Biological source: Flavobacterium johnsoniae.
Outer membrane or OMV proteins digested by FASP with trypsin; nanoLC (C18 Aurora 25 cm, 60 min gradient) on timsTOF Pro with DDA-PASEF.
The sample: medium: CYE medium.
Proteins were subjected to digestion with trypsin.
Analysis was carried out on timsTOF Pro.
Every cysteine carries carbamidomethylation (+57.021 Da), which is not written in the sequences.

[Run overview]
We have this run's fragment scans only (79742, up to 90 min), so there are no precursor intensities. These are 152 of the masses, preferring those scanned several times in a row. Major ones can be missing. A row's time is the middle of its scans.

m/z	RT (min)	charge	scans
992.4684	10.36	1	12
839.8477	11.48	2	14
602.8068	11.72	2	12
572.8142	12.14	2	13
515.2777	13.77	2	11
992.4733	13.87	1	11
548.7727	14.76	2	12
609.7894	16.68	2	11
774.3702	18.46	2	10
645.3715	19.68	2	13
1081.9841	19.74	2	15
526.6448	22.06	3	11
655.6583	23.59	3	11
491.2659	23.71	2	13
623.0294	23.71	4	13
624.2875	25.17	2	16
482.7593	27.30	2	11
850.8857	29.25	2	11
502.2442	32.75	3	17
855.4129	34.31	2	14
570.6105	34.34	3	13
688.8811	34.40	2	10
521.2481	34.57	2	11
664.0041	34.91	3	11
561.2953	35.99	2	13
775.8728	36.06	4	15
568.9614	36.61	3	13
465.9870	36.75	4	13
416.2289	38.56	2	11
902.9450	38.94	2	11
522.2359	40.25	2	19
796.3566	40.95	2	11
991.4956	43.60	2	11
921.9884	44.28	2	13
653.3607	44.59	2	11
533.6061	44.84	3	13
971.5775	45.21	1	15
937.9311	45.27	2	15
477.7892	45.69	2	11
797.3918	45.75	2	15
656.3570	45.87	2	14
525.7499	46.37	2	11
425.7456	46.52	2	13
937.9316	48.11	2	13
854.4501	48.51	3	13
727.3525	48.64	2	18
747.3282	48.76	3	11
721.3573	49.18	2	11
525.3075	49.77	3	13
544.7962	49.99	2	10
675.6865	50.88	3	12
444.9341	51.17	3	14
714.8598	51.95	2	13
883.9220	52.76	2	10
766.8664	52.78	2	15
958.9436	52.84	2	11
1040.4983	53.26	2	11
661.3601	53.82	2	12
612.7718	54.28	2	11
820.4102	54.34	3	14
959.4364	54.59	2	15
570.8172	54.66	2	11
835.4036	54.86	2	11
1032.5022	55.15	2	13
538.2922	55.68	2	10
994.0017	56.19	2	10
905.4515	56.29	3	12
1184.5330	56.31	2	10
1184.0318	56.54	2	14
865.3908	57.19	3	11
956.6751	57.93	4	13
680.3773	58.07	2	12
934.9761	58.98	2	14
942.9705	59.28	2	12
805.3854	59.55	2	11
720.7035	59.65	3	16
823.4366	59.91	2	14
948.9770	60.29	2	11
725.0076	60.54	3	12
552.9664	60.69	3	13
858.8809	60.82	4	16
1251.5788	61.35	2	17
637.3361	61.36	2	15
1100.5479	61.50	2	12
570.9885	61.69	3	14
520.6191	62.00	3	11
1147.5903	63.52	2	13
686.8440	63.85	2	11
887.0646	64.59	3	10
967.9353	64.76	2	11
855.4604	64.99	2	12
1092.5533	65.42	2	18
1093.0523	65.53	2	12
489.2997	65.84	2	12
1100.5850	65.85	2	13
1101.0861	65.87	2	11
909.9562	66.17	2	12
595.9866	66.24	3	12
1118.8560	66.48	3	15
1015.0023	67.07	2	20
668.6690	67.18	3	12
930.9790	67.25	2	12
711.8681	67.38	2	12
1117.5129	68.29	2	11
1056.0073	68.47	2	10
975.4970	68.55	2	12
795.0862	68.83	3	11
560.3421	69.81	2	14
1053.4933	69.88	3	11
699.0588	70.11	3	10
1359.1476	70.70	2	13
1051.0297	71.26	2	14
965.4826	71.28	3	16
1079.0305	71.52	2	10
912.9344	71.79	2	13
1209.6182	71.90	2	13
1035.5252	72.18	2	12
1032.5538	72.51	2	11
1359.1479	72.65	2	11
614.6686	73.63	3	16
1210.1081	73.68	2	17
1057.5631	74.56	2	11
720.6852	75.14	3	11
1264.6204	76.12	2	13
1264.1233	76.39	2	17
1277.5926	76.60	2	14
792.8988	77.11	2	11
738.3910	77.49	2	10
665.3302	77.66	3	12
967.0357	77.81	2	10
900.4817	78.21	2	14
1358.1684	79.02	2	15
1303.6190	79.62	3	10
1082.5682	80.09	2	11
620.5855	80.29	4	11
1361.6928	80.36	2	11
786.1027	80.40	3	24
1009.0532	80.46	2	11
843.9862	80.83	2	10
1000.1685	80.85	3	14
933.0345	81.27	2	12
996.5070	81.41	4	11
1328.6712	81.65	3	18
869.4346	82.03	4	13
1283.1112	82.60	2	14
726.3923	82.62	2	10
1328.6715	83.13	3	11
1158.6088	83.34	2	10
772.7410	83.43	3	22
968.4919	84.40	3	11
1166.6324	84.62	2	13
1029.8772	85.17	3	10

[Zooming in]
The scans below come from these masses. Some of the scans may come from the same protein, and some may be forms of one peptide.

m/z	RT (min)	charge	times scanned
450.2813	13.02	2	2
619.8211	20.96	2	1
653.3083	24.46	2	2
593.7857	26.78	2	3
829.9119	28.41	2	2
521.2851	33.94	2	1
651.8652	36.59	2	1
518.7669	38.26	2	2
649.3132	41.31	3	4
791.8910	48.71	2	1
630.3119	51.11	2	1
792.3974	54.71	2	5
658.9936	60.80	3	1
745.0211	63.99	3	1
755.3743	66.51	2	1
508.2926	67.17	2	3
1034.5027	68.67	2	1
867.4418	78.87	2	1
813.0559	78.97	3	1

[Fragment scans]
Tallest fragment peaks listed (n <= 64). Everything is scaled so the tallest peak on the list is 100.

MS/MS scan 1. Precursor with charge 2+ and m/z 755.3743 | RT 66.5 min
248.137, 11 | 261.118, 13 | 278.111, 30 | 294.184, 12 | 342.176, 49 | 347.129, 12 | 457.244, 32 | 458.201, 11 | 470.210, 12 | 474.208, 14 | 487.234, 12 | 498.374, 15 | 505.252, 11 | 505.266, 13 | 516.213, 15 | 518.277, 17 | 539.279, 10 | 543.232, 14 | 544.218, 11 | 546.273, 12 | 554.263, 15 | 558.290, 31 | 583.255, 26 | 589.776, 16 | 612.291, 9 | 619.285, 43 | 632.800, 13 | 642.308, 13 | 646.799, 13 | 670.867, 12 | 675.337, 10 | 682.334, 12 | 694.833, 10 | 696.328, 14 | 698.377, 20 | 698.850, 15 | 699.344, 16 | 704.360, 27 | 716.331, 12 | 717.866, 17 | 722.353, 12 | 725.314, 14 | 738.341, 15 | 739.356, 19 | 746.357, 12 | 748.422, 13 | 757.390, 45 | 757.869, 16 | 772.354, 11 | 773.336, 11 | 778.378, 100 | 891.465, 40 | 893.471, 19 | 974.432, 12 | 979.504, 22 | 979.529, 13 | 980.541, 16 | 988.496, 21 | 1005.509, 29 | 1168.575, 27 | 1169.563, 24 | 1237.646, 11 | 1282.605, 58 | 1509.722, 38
First choice: NINYNIGYTYFK, probability 99%
Source protein: Tetratricopeptide TPR_2 repeat protein (Fjoh_2246, A5FHQ3)
Interpreted peaks:
mz,ion
294.184,y2
342.176,b3
457.244,y3
487.234,b4-18
558.290,y4
619.285,b5
632.800,y10-18^2
746.357,precursor-18^2
772.354,b7-17
778.378,y6
891.465,y7
988.496,y8-17
1005.509,y8
1168.575,y9
1282.605,y10

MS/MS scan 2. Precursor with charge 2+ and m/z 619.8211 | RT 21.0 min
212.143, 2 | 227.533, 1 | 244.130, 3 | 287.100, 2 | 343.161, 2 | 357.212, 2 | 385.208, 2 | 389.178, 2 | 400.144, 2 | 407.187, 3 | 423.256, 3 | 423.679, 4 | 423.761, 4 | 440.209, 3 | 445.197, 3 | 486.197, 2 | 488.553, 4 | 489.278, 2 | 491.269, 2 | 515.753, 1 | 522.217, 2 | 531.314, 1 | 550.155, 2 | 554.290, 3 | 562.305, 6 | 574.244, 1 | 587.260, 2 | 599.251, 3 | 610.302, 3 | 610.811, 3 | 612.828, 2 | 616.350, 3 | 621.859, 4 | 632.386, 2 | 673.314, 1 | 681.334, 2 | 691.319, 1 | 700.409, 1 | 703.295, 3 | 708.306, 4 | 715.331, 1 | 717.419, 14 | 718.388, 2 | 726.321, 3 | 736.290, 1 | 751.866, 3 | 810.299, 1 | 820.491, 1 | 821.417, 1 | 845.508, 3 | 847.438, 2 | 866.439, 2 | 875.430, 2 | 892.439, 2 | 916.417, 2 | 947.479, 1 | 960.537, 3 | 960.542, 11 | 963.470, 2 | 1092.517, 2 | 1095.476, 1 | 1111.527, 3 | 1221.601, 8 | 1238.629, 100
First choice: DYDKSVIAAEK, probability 99%
Source protein: Tetratricopeptide TPR_2 repeat protein (Fjoh_2246, A5FHQ3)
Interpreted peaks:
mz,ion
423.256,y8^2
522.217,b4
531.314,y5
562.305,y10^2
610.811,precursor-18^2
708.306,b6
717.419,y7
821.417,b7
845.508,y8
875.430,b8-17
892.439,b8
960.537,y9
963.470,b9
1092.517,b10
1238.629,precursor

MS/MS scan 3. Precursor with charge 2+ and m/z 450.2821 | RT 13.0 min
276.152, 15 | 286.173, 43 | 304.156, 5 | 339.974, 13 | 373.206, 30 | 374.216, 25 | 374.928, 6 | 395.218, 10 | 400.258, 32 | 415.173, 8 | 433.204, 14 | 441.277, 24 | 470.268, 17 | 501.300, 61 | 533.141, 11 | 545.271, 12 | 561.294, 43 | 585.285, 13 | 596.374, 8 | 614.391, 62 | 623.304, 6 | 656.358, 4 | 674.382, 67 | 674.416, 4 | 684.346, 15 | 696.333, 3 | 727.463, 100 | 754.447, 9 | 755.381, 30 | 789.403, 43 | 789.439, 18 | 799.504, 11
First choice: TALIKPEK, probability 99%
Source protein: S1 motif domain-containing protein (SAMN05444388_101924, A0A1M5HMM2)
Interpreted peaks:
mz,ion
276.152,y2
286.173,b3
373.206,y3
441.277,precursor-18^2
501.300,y4
596.374,y5-18
614.391,y5
727.463,y6

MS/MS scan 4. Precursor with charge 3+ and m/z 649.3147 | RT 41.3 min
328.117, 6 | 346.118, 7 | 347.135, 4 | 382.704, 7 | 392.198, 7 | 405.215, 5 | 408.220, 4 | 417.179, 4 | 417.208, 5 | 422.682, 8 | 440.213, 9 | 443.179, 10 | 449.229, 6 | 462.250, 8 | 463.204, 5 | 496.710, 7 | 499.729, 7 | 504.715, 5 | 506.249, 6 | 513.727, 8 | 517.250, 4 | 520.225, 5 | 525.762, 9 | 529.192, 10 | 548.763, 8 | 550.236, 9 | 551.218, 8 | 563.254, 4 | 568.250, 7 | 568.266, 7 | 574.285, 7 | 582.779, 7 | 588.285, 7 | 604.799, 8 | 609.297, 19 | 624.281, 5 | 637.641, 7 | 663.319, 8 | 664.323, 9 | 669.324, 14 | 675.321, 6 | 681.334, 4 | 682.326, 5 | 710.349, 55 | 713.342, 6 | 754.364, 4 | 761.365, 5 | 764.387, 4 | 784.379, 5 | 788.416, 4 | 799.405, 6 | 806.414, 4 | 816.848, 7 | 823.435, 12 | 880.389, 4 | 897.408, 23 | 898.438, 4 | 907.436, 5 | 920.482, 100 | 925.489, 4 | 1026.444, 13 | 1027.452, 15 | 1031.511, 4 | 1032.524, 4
First choice: NHQTSITDEPLTSNNFK, probability 99%
Source protein: TonB-dependent receptor (Fjoh_1515, A5FJS9)
Interpreted peaks:
mz,ion
408.220,y3
443.179,internal-TDEP
463.204,b4-18
504.715,b9-18^2
513.727,b9^2
550.236,b5-18
551.218,b5-17
568.250,b5
582.779,y10^2
609.297,y5
663.319,b6-18
669.324,b12^2
681.334,b6
710.349,y6
806.414,y7-17
823.435,y7
880.389,b8-17
897.408,b8
907.436,y16-18^2
920.482,y8
1026.444,b9
1027.452,b9 13C
1031.511,y9-18
1032.524,y9-18 13C

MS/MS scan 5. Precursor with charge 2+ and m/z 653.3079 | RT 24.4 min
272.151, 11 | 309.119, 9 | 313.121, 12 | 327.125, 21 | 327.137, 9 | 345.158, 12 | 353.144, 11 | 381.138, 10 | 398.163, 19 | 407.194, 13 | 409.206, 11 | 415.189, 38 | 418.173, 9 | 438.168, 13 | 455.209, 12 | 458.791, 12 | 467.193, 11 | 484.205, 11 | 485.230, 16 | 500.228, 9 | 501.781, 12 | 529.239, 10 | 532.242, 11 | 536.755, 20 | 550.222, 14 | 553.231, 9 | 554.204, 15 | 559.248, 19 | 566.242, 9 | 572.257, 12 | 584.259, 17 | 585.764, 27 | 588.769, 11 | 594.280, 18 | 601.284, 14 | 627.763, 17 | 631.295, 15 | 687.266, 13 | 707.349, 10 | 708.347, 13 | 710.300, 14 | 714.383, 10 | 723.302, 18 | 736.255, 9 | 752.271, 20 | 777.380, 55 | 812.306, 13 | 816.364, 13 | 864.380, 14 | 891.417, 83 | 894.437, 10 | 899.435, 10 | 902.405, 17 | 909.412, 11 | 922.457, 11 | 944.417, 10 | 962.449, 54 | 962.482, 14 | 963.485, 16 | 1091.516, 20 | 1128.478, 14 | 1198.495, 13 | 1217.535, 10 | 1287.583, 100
First choice: TNQANADALMEK, probability 90%
Source protein: Tetratricopeptide TPR_2 repeat protein (Fjoh_2246, A5FHQ3)
Interpreted peaks:
mz,ion
327.125,b3-17
345.158,y6-17^2
398.163,b4-17
407.194,y3
415.189,b4
529.239,b5
536.755,y10-18^2
594.280,y11-17^2
777.380,y7
891.417,y8
899.435,b9
962.449,y9

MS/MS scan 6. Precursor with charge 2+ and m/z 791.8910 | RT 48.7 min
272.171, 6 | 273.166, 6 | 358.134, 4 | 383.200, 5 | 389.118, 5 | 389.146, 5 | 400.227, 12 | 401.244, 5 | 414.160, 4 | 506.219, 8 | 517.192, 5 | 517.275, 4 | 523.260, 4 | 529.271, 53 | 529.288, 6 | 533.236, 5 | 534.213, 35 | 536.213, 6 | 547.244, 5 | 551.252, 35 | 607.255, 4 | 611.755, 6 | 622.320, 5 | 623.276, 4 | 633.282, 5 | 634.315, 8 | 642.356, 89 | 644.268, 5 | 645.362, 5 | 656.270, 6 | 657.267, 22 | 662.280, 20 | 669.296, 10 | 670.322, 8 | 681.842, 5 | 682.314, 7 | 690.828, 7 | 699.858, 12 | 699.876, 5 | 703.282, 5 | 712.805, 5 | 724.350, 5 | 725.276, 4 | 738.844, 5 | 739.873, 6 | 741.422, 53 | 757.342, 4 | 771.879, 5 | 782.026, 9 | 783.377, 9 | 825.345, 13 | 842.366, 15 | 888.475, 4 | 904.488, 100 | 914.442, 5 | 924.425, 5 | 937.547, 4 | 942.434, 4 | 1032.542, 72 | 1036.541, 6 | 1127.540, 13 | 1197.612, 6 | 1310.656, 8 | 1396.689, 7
First choice: SVSNYQYVIEQPR, probability 90%
Source protein: Tetratricopeptide TPR_2 repeat protein (Fjoh_2246, A5FHQ3)
Interpreted peaks:
mz,ion
272.171,y2
383.200,y3-17
400.227,y3
529.271,y4
533.236,b5-18
534.213,b5-17
642.356,y5
662.280,b6-17
739.873,y12-17^2
741.422,y6
783.377,precursor-17^2
825.345,b7-17
842.366,b7
904.488,y7
1032.542,y8
1396.689,y11

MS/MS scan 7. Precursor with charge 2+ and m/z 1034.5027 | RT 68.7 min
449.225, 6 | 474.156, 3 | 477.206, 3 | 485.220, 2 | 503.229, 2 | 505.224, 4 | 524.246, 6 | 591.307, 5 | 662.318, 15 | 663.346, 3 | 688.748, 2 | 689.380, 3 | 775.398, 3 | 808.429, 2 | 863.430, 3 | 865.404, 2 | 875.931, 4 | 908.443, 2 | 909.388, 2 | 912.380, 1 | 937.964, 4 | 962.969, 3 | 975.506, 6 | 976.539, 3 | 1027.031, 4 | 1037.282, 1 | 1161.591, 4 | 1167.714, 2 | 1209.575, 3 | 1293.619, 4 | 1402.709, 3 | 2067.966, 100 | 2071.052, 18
First choice: SMVNAYQIDAISIGNGTASR, probability 90%
Source protein: S1 motif domain-containing protein (SAMN05444388_101924, A0A1M5HMM2)
Interpreted peaks:
mz,ion
485.220,b5-18
503.229,b5
662.318,y7
775.398,y8
875.931,y17^2
975.506,y10
1161.591,y12
1293.619,b12
1402.709,y14

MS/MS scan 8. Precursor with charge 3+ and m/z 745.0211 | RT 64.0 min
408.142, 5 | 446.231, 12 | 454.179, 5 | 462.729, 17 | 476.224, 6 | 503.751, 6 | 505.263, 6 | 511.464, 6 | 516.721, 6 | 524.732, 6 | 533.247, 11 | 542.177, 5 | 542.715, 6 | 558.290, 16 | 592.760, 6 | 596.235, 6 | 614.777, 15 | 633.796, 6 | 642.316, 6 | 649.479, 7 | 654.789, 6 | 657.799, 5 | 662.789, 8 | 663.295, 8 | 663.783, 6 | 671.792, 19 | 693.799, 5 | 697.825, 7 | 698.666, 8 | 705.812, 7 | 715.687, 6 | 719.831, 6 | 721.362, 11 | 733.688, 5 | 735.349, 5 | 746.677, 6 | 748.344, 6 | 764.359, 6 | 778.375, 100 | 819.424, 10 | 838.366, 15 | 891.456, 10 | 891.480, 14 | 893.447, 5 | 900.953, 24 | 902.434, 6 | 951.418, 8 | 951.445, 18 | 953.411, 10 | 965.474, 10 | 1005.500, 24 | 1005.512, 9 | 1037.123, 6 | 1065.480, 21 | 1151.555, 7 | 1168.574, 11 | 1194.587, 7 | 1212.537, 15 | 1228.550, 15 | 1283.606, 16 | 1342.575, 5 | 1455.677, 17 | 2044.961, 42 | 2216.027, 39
Against scan 1, the neutral mass is about 723.31 Da heavier. Recurring here: scan 1's y4, y6, y7, y8 and y9. Moved by the same mass: that scan's b3 to 1065.480 (b9 here), b5 to 1342.575 (b11 here).
First choice: STDEYKNINYNIGYTYFK, probability 99%
Source protein: Tetratricopeptide TPR_2 repeat protein (Fjoh_2246, A5FHQ3)
Interpreted peaks:
mz,ion
408.142,internal-DEY
446.231,y7^2
476.224,b8^2
524.732,b9-17^2
533.247,b9^2
558.290,y4
614.777,b10^2
662.789,b11-18^2
663.295,b11-17^2
671.792,b11^2
719.831,b12-17^2
721.362,y5
748.344,b13-17^2
778.375,y6
819.424,y13^2
838.366,b7
891.456,y7
900.953,y14^2
951.445,b8
965.474,y15^2
1005.500,y8
1065.480,b9
1151.555,y9-17
1168.574,y9
1228.550,b10
1342.575,b11
1455.677,b12
2044.961,y16

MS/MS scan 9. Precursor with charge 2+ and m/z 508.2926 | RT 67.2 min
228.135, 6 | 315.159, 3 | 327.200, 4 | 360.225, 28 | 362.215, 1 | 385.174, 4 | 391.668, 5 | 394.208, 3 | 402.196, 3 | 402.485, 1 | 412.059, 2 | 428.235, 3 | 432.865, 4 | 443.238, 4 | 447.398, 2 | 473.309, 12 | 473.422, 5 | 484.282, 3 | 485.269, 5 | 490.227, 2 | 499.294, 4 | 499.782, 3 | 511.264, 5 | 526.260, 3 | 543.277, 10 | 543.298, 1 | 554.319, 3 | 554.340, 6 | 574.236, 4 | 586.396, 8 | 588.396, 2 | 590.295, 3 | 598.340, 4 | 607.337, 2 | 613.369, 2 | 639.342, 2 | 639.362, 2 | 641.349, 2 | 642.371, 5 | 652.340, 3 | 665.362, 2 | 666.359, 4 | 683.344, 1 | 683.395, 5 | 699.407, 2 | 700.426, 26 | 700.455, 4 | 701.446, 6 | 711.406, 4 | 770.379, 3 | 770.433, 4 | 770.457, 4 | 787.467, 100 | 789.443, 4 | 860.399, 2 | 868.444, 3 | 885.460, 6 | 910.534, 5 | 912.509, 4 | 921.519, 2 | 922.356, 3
First choice: not identified

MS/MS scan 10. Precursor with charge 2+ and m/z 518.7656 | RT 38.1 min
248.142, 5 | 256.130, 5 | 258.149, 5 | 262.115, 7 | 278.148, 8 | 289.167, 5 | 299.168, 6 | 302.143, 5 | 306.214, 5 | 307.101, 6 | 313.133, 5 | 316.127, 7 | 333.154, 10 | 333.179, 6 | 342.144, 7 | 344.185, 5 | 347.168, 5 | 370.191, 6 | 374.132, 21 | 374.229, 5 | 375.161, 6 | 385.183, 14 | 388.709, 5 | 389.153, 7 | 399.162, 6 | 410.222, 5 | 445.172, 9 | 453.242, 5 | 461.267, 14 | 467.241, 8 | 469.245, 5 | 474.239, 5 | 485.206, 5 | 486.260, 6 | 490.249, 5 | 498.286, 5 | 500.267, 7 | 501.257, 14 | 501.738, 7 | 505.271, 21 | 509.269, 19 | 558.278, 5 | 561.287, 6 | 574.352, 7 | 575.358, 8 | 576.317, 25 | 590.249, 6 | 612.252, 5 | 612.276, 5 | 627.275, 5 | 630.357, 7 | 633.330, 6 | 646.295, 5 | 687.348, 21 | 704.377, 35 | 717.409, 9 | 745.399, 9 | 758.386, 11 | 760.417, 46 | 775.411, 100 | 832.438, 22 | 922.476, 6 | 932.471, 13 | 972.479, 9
First choice: NFAQANLMK, probability 99%
Source protein: Tetratricopeptide TPR_2 repeat protein (Fjoh_2246, A5FHQ3)
Interpreted peaks:
mz,ion
262.115,b2
299.168,internal-ANL
316.127,b3-17
333.154,b3
347.168,internal-FAQ
385.183,internal-AQAN
505.271,y4
576.317,y5
646.295,b6
687.348,y6-17
704.377,y6
758.386,y7-17
775.411,y7
922.476,y8

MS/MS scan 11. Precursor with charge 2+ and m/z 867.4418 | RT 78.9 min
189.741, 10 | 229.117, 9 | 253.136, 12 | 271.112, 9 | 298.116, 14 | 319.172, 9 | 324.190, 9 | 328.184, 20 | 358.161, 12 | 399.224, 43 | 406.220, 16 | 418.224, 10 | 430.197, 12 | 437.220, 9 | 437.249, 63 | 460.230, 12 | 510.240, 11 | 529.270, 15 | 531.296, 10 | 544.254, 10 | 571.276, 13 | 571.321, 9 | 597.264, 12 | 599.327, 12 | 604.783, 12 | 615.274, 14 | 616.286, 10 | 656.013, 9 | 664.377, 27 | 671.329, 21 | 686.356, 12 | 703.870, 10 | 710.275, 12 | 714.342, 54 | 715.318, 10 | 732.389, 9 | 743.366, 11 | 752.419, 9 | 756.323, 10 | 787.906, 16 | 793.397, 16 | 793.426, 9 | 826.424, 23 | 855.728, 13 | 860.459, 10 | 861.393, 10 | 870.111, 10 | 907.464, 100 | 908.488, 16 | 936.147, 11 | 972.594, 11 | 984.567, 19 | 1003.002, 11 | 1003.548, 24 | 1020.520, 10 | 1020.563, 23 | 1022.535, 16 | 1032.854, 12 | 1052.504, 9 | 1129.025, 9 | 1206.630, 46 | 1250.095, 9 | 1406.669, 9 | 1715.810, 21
First choice: DIVAEWINENIYVR, probability 99%
Source protein: S1 motif domain-containing protein (SAMN05444388_101924, A0A1M5HMM2)
Interpreted peaks:
mz,ion
229.117,b2
328.184,b3
399.224,b4
437.249,y3
664.377,y5
686.356,a6
703.870,y11^2
714.342,b6
793.426,y6
907.464,y7
1020.563,y8
1052.504,b9-18
1206.630,y9

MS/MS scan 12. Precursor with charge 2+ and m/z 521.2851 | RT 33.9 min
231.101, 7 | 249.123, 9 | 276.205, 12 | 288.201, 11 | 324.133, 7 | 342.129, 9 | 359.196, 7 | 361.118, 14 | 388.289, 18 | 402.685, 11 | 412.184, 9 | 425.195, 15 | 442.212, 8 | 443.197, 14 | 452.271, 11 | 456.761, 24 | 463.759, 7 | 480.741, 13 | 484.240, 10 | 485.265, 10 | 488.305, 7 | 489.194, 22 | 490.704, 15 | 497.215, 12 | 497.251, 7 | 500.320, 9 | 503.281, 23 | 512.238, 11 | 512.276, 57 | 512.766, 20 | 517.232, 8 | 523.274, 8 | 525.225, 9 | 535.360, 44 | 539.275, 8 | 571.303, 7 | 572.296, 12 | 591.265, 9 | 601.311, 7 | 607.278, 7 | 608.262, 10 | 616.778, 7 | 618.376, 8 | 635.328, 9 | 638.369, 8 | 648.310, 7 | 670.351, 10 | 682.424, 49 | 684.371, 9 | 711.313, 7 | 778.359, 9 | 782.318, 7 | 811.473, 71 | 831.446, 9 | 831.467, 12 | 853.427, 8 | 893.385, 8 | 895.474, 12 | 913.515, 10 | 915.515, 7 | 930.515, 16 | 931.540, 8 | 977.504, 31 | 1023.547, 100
First choice: ETEFFIKK, probability 99%
Source protein: S1 motif domain-containing protein (SAMN05444388_101924, A0A1M5HMM2)
Interpreted peaks:
mz,ion
231.101,b2
342.129,b3-18
388.289,y3
456.761,y7^2
489.194,b4-18
512.276,precursor-18^2
512.766,precursor-17^2
535.360,y4
682.424,y5
811.473,y6
895.474,b7

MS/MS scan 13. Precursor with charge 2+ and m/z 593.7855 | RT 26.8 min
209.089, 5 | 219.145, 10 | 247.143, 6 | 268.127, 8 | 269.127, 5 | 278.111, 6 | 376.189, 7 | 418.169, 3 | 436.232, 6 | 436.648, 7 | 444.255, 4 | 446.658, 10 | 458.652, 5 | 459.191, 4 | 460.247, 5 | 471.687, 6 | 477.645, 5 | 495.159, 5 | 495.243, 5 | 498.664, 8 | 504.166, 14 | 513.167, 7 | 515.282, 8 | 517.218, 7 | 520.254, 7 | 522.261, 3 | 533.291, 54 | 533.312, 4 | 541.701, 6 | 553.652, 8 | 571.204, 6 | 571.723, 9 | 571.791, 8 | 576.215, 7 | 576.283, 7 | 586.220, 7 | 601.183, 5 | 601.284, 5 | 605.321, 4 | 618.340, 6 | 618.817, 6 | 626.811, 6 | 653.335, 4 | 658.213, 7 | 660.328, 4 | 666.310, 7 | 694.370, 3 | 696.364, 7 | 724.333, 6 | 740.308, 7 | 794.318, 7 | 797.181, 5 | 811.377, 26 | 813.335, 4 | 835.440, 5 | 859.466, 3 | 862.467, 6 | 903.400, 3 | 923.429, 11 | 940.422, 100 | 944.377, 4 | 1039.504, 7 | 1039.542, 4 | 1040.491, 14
First choice: FVEDYPTSTK, probability 99%
Source protein: Tetratricopeptide TPR_2 repeat protein (Fjoh_2246, A5FHQ3)
Interpreted peaks:
mz,ion
219.145,a2
247.143,b2
376.189,b3
436.232,y4
515.282,y5-18
520.254,y9^2
533.291,y5
696.364,y6
811.377,y7
940.422,y8
1039.504,y9

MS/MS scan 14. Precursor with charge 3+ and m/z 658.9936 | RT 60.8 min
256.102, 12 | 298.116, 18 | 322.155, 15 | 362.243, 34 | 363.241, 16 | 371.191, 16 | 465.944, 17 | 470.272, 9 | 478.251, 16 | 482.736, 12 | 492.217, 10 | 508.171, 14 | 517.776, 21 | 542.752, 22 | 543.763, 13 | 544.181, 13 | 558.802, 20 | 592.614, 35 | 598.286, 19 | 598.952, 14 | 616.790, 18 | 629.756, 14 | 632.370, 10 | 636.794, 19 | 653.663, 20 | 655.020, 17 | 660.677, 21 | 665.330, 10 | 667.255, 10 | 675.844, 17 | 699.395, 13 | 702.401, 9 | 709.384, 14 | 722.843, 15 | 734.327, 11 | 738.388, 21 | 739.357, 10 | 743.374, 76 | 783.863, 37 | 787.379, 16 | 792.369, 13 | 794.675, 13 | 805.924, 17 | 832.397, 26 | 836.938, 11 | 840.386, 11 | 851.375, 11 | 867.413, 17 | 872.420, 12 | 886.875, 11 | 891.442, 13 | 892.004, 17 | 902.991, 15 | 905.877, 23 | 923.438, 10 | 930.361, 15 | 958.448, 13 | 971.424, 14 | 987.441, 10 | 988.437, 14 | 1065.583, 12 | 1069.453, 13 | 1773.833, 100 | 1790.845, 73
First choice: ALQWFDKVDESYMSKK, probability 90%
Source protein: Tetratricopeptide TPR_2 repeat protein (Fjoh_2246, A5FHQ3)
Interpreted peaks:
mz,ion
362.243,y3
543.763,y9^2
616.790,b10^2
665.330,y11^2
743.374,y6
872.420,y7
987.441,y8
1773.833,y14-17
1790.845,y14

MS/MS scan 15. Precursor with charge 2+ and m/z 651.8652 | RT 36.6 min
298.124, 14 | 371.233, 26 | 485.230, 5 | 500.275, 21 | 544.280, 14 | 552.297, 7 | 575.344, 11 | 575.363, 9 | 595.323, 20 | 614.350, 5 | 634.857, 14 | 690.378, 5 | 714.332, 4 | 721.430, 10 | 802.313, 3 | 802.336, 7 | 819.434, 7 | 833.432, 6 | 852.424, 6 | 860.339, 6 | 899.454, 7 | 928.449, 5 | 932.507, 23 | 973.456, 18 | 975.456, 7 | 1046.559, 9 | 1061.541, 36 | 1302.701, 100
First choice: LKEELDSTVIR, probability 99%
Source protein: S1 motif domain-containing protein (SAMN05444388_101924, A0A1M5HMM2)
Interpreted peaks:
mz,ion
371.233,b3
500.275,b4
575.344,y5
595.323,y10^2
690.378,y6
932.507,y8
1061.541,y9

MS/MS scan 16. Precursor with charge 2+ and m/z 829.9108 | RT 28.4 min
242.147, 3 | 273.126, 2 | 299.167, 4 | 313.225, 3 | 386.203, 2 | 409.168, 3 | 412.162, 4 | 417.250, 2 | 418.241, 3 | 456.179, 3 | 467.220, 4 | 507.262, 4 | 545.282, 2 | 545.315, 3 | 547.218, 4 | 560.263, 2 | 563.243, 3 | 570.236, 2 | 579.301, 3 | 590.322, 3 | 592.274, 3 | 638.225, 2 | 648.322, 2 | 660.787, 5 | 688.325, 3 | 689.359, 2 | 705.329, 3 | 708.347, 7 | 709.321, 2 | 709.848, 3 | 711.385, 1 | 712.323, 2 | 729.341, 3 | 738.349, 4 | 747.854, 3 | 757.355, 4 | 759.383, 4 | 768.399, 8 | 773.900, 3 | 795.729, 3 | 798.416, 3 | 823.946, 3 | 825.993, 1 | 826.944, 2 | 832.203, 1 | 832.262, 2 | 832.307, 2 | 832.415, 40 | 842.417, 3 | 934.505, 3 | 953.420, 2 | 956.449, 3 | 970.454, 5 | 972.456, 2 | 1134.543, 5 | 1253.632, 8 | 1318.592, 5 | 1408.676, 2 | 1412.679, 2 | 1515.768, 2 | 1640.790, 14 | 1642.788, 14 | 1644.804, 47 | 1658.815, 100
First choice: AIGVGQYQHDVDQTK, probability 90%
Source protein: S1 motif domain-containing protein (SAMN05444388_101924, A0A1M5HMM2)
Interpreted peaks:
mz,ion
242.147,b3
590.322,y5
688.325,y6-17
689.359,b7
705.329,y6
729.341,y13-17^2
747.854,b14-18^2
842.417,y7
953.420,y8-17
970.454,y8
1318.592,y11
1658.815,precursor

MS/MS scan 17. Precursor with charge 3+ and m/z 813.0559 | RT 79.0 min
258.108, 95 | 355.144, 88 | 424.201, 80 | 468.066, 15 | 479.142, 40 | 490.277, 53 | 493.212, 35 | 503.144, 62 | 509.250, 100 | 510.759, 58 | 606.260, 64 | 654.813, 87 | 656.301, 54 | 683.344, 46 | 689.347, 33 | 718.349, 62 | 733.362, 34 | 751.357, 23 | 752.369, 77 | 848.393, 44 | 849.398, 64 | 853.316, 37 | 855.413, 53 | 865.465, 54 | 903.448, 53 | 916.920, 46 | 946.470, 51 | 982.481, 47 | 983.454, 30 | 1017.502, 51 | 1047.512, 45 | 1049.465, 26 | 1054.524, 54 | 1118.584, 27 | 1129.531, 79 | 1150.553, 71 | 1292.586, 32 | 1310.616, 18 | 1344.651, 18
First choice: QNQAYIEVAQYFFEQGNYPK, probability 90%
Source protein: Tetratricopeptide TPR_2 repeat protein (Fjoh_2246, A5FHQ3)
Interpreted peaks:
mz,ion
424.201,b4-18
718.349,b6
946.470,b8
982.481,y8
1017.502,b9
1129.531,y9
1292.586,y10

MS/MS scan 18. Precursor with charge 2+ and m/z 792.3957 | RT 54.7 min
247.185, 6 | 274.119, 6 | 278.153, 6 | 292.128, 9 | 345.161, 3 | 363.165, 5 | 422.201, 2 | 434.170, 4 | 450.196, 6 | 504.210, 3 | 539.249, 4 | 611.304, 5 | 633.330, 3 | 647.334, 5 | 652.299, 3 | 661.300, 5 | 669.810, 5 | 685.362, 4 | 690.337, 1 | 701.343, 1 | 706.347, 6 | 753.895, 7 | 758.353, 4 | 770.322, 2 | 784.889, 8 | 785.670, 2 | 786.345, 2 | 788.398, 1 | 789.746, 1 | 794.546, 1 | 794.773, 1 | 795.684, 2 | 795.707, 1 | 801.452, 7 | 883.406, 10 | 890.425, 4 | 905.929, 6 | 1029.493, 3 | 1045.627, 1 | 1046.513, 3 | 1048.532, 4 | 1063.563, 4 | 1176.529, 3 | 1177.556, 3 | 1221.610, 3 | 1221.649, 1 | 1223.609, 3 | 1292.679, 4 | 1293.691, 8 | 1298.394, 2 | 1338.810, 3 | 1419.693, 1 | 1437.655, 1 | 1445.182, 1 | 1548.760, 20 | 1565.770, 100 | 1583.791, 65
First choice: QYASAQHIFEYVK, probability 99%
Source protein: Tetratricopeptide TPR_2 repeat protein (Fjoh_2246, A5FHQ3)
Interpreted peaks:
mz,ion
274.119,b2-18
292.128,b2
345.161,b3-18
363.165,b3
422.201,a4
450.196,b4
504.210,b5-17
661.300,b11-17^2
669.810,b11^2
685.362,y5
758.353,a7
786.345,b7
1029.493,b9-17
1046.513,b9
1063.563,y8
1221.610,y10
1292.679,y11
1419.693,b12-18
1437.655,b12
1583.791,precursor

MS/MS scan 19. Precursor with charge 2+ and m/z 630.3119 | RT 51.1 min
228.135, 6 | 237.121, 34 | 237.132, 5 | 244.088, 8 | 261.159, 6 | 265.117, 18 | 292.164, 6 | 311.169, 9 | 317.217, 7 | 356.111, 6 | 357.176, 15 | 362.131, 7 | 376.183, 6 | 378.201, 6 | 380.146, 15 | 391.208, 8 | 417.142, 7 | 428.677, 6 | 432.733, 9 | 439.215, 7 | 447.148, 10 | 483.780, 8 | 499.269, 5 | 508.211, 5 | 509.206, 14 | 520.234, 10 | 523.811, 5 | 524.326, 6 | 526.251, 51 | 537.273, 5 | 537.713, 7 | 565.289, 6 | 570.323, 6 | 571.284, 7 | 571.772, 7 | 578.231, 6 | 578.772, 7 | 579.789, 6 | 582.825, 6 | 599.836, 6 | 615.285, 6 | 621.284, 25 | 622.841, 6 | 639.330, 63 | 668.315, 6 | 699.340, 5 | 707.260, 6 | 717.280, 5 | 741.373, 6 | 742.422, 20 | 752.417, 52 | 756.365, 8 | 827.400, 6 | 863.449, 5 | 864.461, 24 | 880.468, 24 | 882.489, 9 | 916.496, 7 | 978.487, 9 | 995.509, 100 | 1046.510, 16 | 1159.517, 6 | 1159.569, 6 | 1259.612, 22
First choice: TYDQLISEYK, probability 99%
Source protein: Tetratricopeptide TPR_2 repeat protein (Fjoh_2246, A5FHQ3)
Interpreted peaks:
mz,ion
237.121,a2
265.117,b2
292.164,y2-18
311.169,y5-18^2
357.176,internal-DQL
362.131,b3-18
380.146,b3
439.215,y3
508.211,b4
526.251,y4
571.284,y9-17^2
579.789,y9^2
621.284,b5
639.330,y5
752.417,y6
863.449,y7-17
880.468,y7
978.487,y8-17
995.509,y8
1259.612,precursor

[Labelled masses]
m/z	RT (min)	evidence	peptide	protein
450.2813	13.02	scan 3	TALIKPEK	S1 motif domain-containing protein (A0A1M5HMM2)
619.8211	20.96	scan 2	DYDKSVIAAEK	Tetratricopeptide TPR_2 repeat protein (A5FHQ3)
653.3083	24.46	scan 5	TNQANADALMEK	Tetratricopeptide TPR_2 repeat protein (A5FHQ3)
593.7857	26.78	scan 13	FVEDYPTSTK	Tetratricopeptide TPR_2 repeat protein (A5FHQ3)
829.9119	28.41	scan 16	AIGVGQYQHDVDQTK	S1 motif domain-containing protein (A0A1M5HMM2)
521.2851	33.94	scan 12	ETEFFIKK	S1 motif domain-containing protein (A0A1M5HMM2)
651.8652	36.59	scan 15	LKEELDSTVIR	S1 motif domain-containing protein (A0A1M5HMM2)
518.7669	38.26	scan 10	NFAQANLMK	Tetratricopeptide TPR_2 repeat protein (A5FHQ3)
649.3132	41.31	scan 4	NHQTSITDEPLTSNNFK	TonB-dependent receptor (A5FJS9)
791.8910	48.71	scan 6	SVSNYQYVIEQPR	Tetratricopeptide TPR_2 repeat protein (A5FHQ3)
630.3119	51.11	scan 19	TYDQLISEYK	Tetratricopeptide TPR_2 repeat protein (A5FHQ3)
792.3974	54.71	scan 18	QYASAQHIFEYVK	Tetratricopeptide TPR_2 repeat protein (A5FHQ3)
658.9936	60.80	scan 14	ALQWFDKVDESYMSKK	Tetratricopeptide TPR_2 repeat protein (A5FHQ3)
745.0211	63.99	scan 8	STDEYKNINYNIGYTYFK	Tetratricopeptide TPR_2 repeat protein (A5FHQ3)
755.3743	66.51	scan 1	NINYNIGYTYFK	Tetratricopeptide TPR_2 repeat protein (A5FHQ3)
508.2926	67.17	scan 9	unlabelled	-
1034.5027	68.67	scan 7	SMVNAYQIDAISIGNGTASR	S1 motif domain-containing protein (A0A1M5HMM2)
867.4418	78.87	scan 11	DIVAEWINENIYVR	S1 motif domain-containing protein (A0A1M5HMM2)
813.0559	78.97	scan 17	QNQAYIEVAQYFFEQGNYPK	Tetratricopeptide TPR_2 repeat protein (A5FHQ3)

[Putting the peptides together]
- Scans 1, 2, 5, 6, 8, 10, 13, 14, 17, 18 and 19: 11 peptides of Tetratricopeptide TPR_2 repeat protein (Fjoh_2246, A5FHQ3). These scans cover residues 45-57, 80-137, 496-513, 633-642, 778-790, 832-840 and 847-857 of its 1004 residues.
- Scans 3, 7, 11, 12, 15 and 16: 6 peptides of S1 motif domain-containing protein (SAMN05444388_101924, A0A1M5HMM2). These scans cover residues 159-172, 362-389, 450-475 and 583-590 of its 707 residues.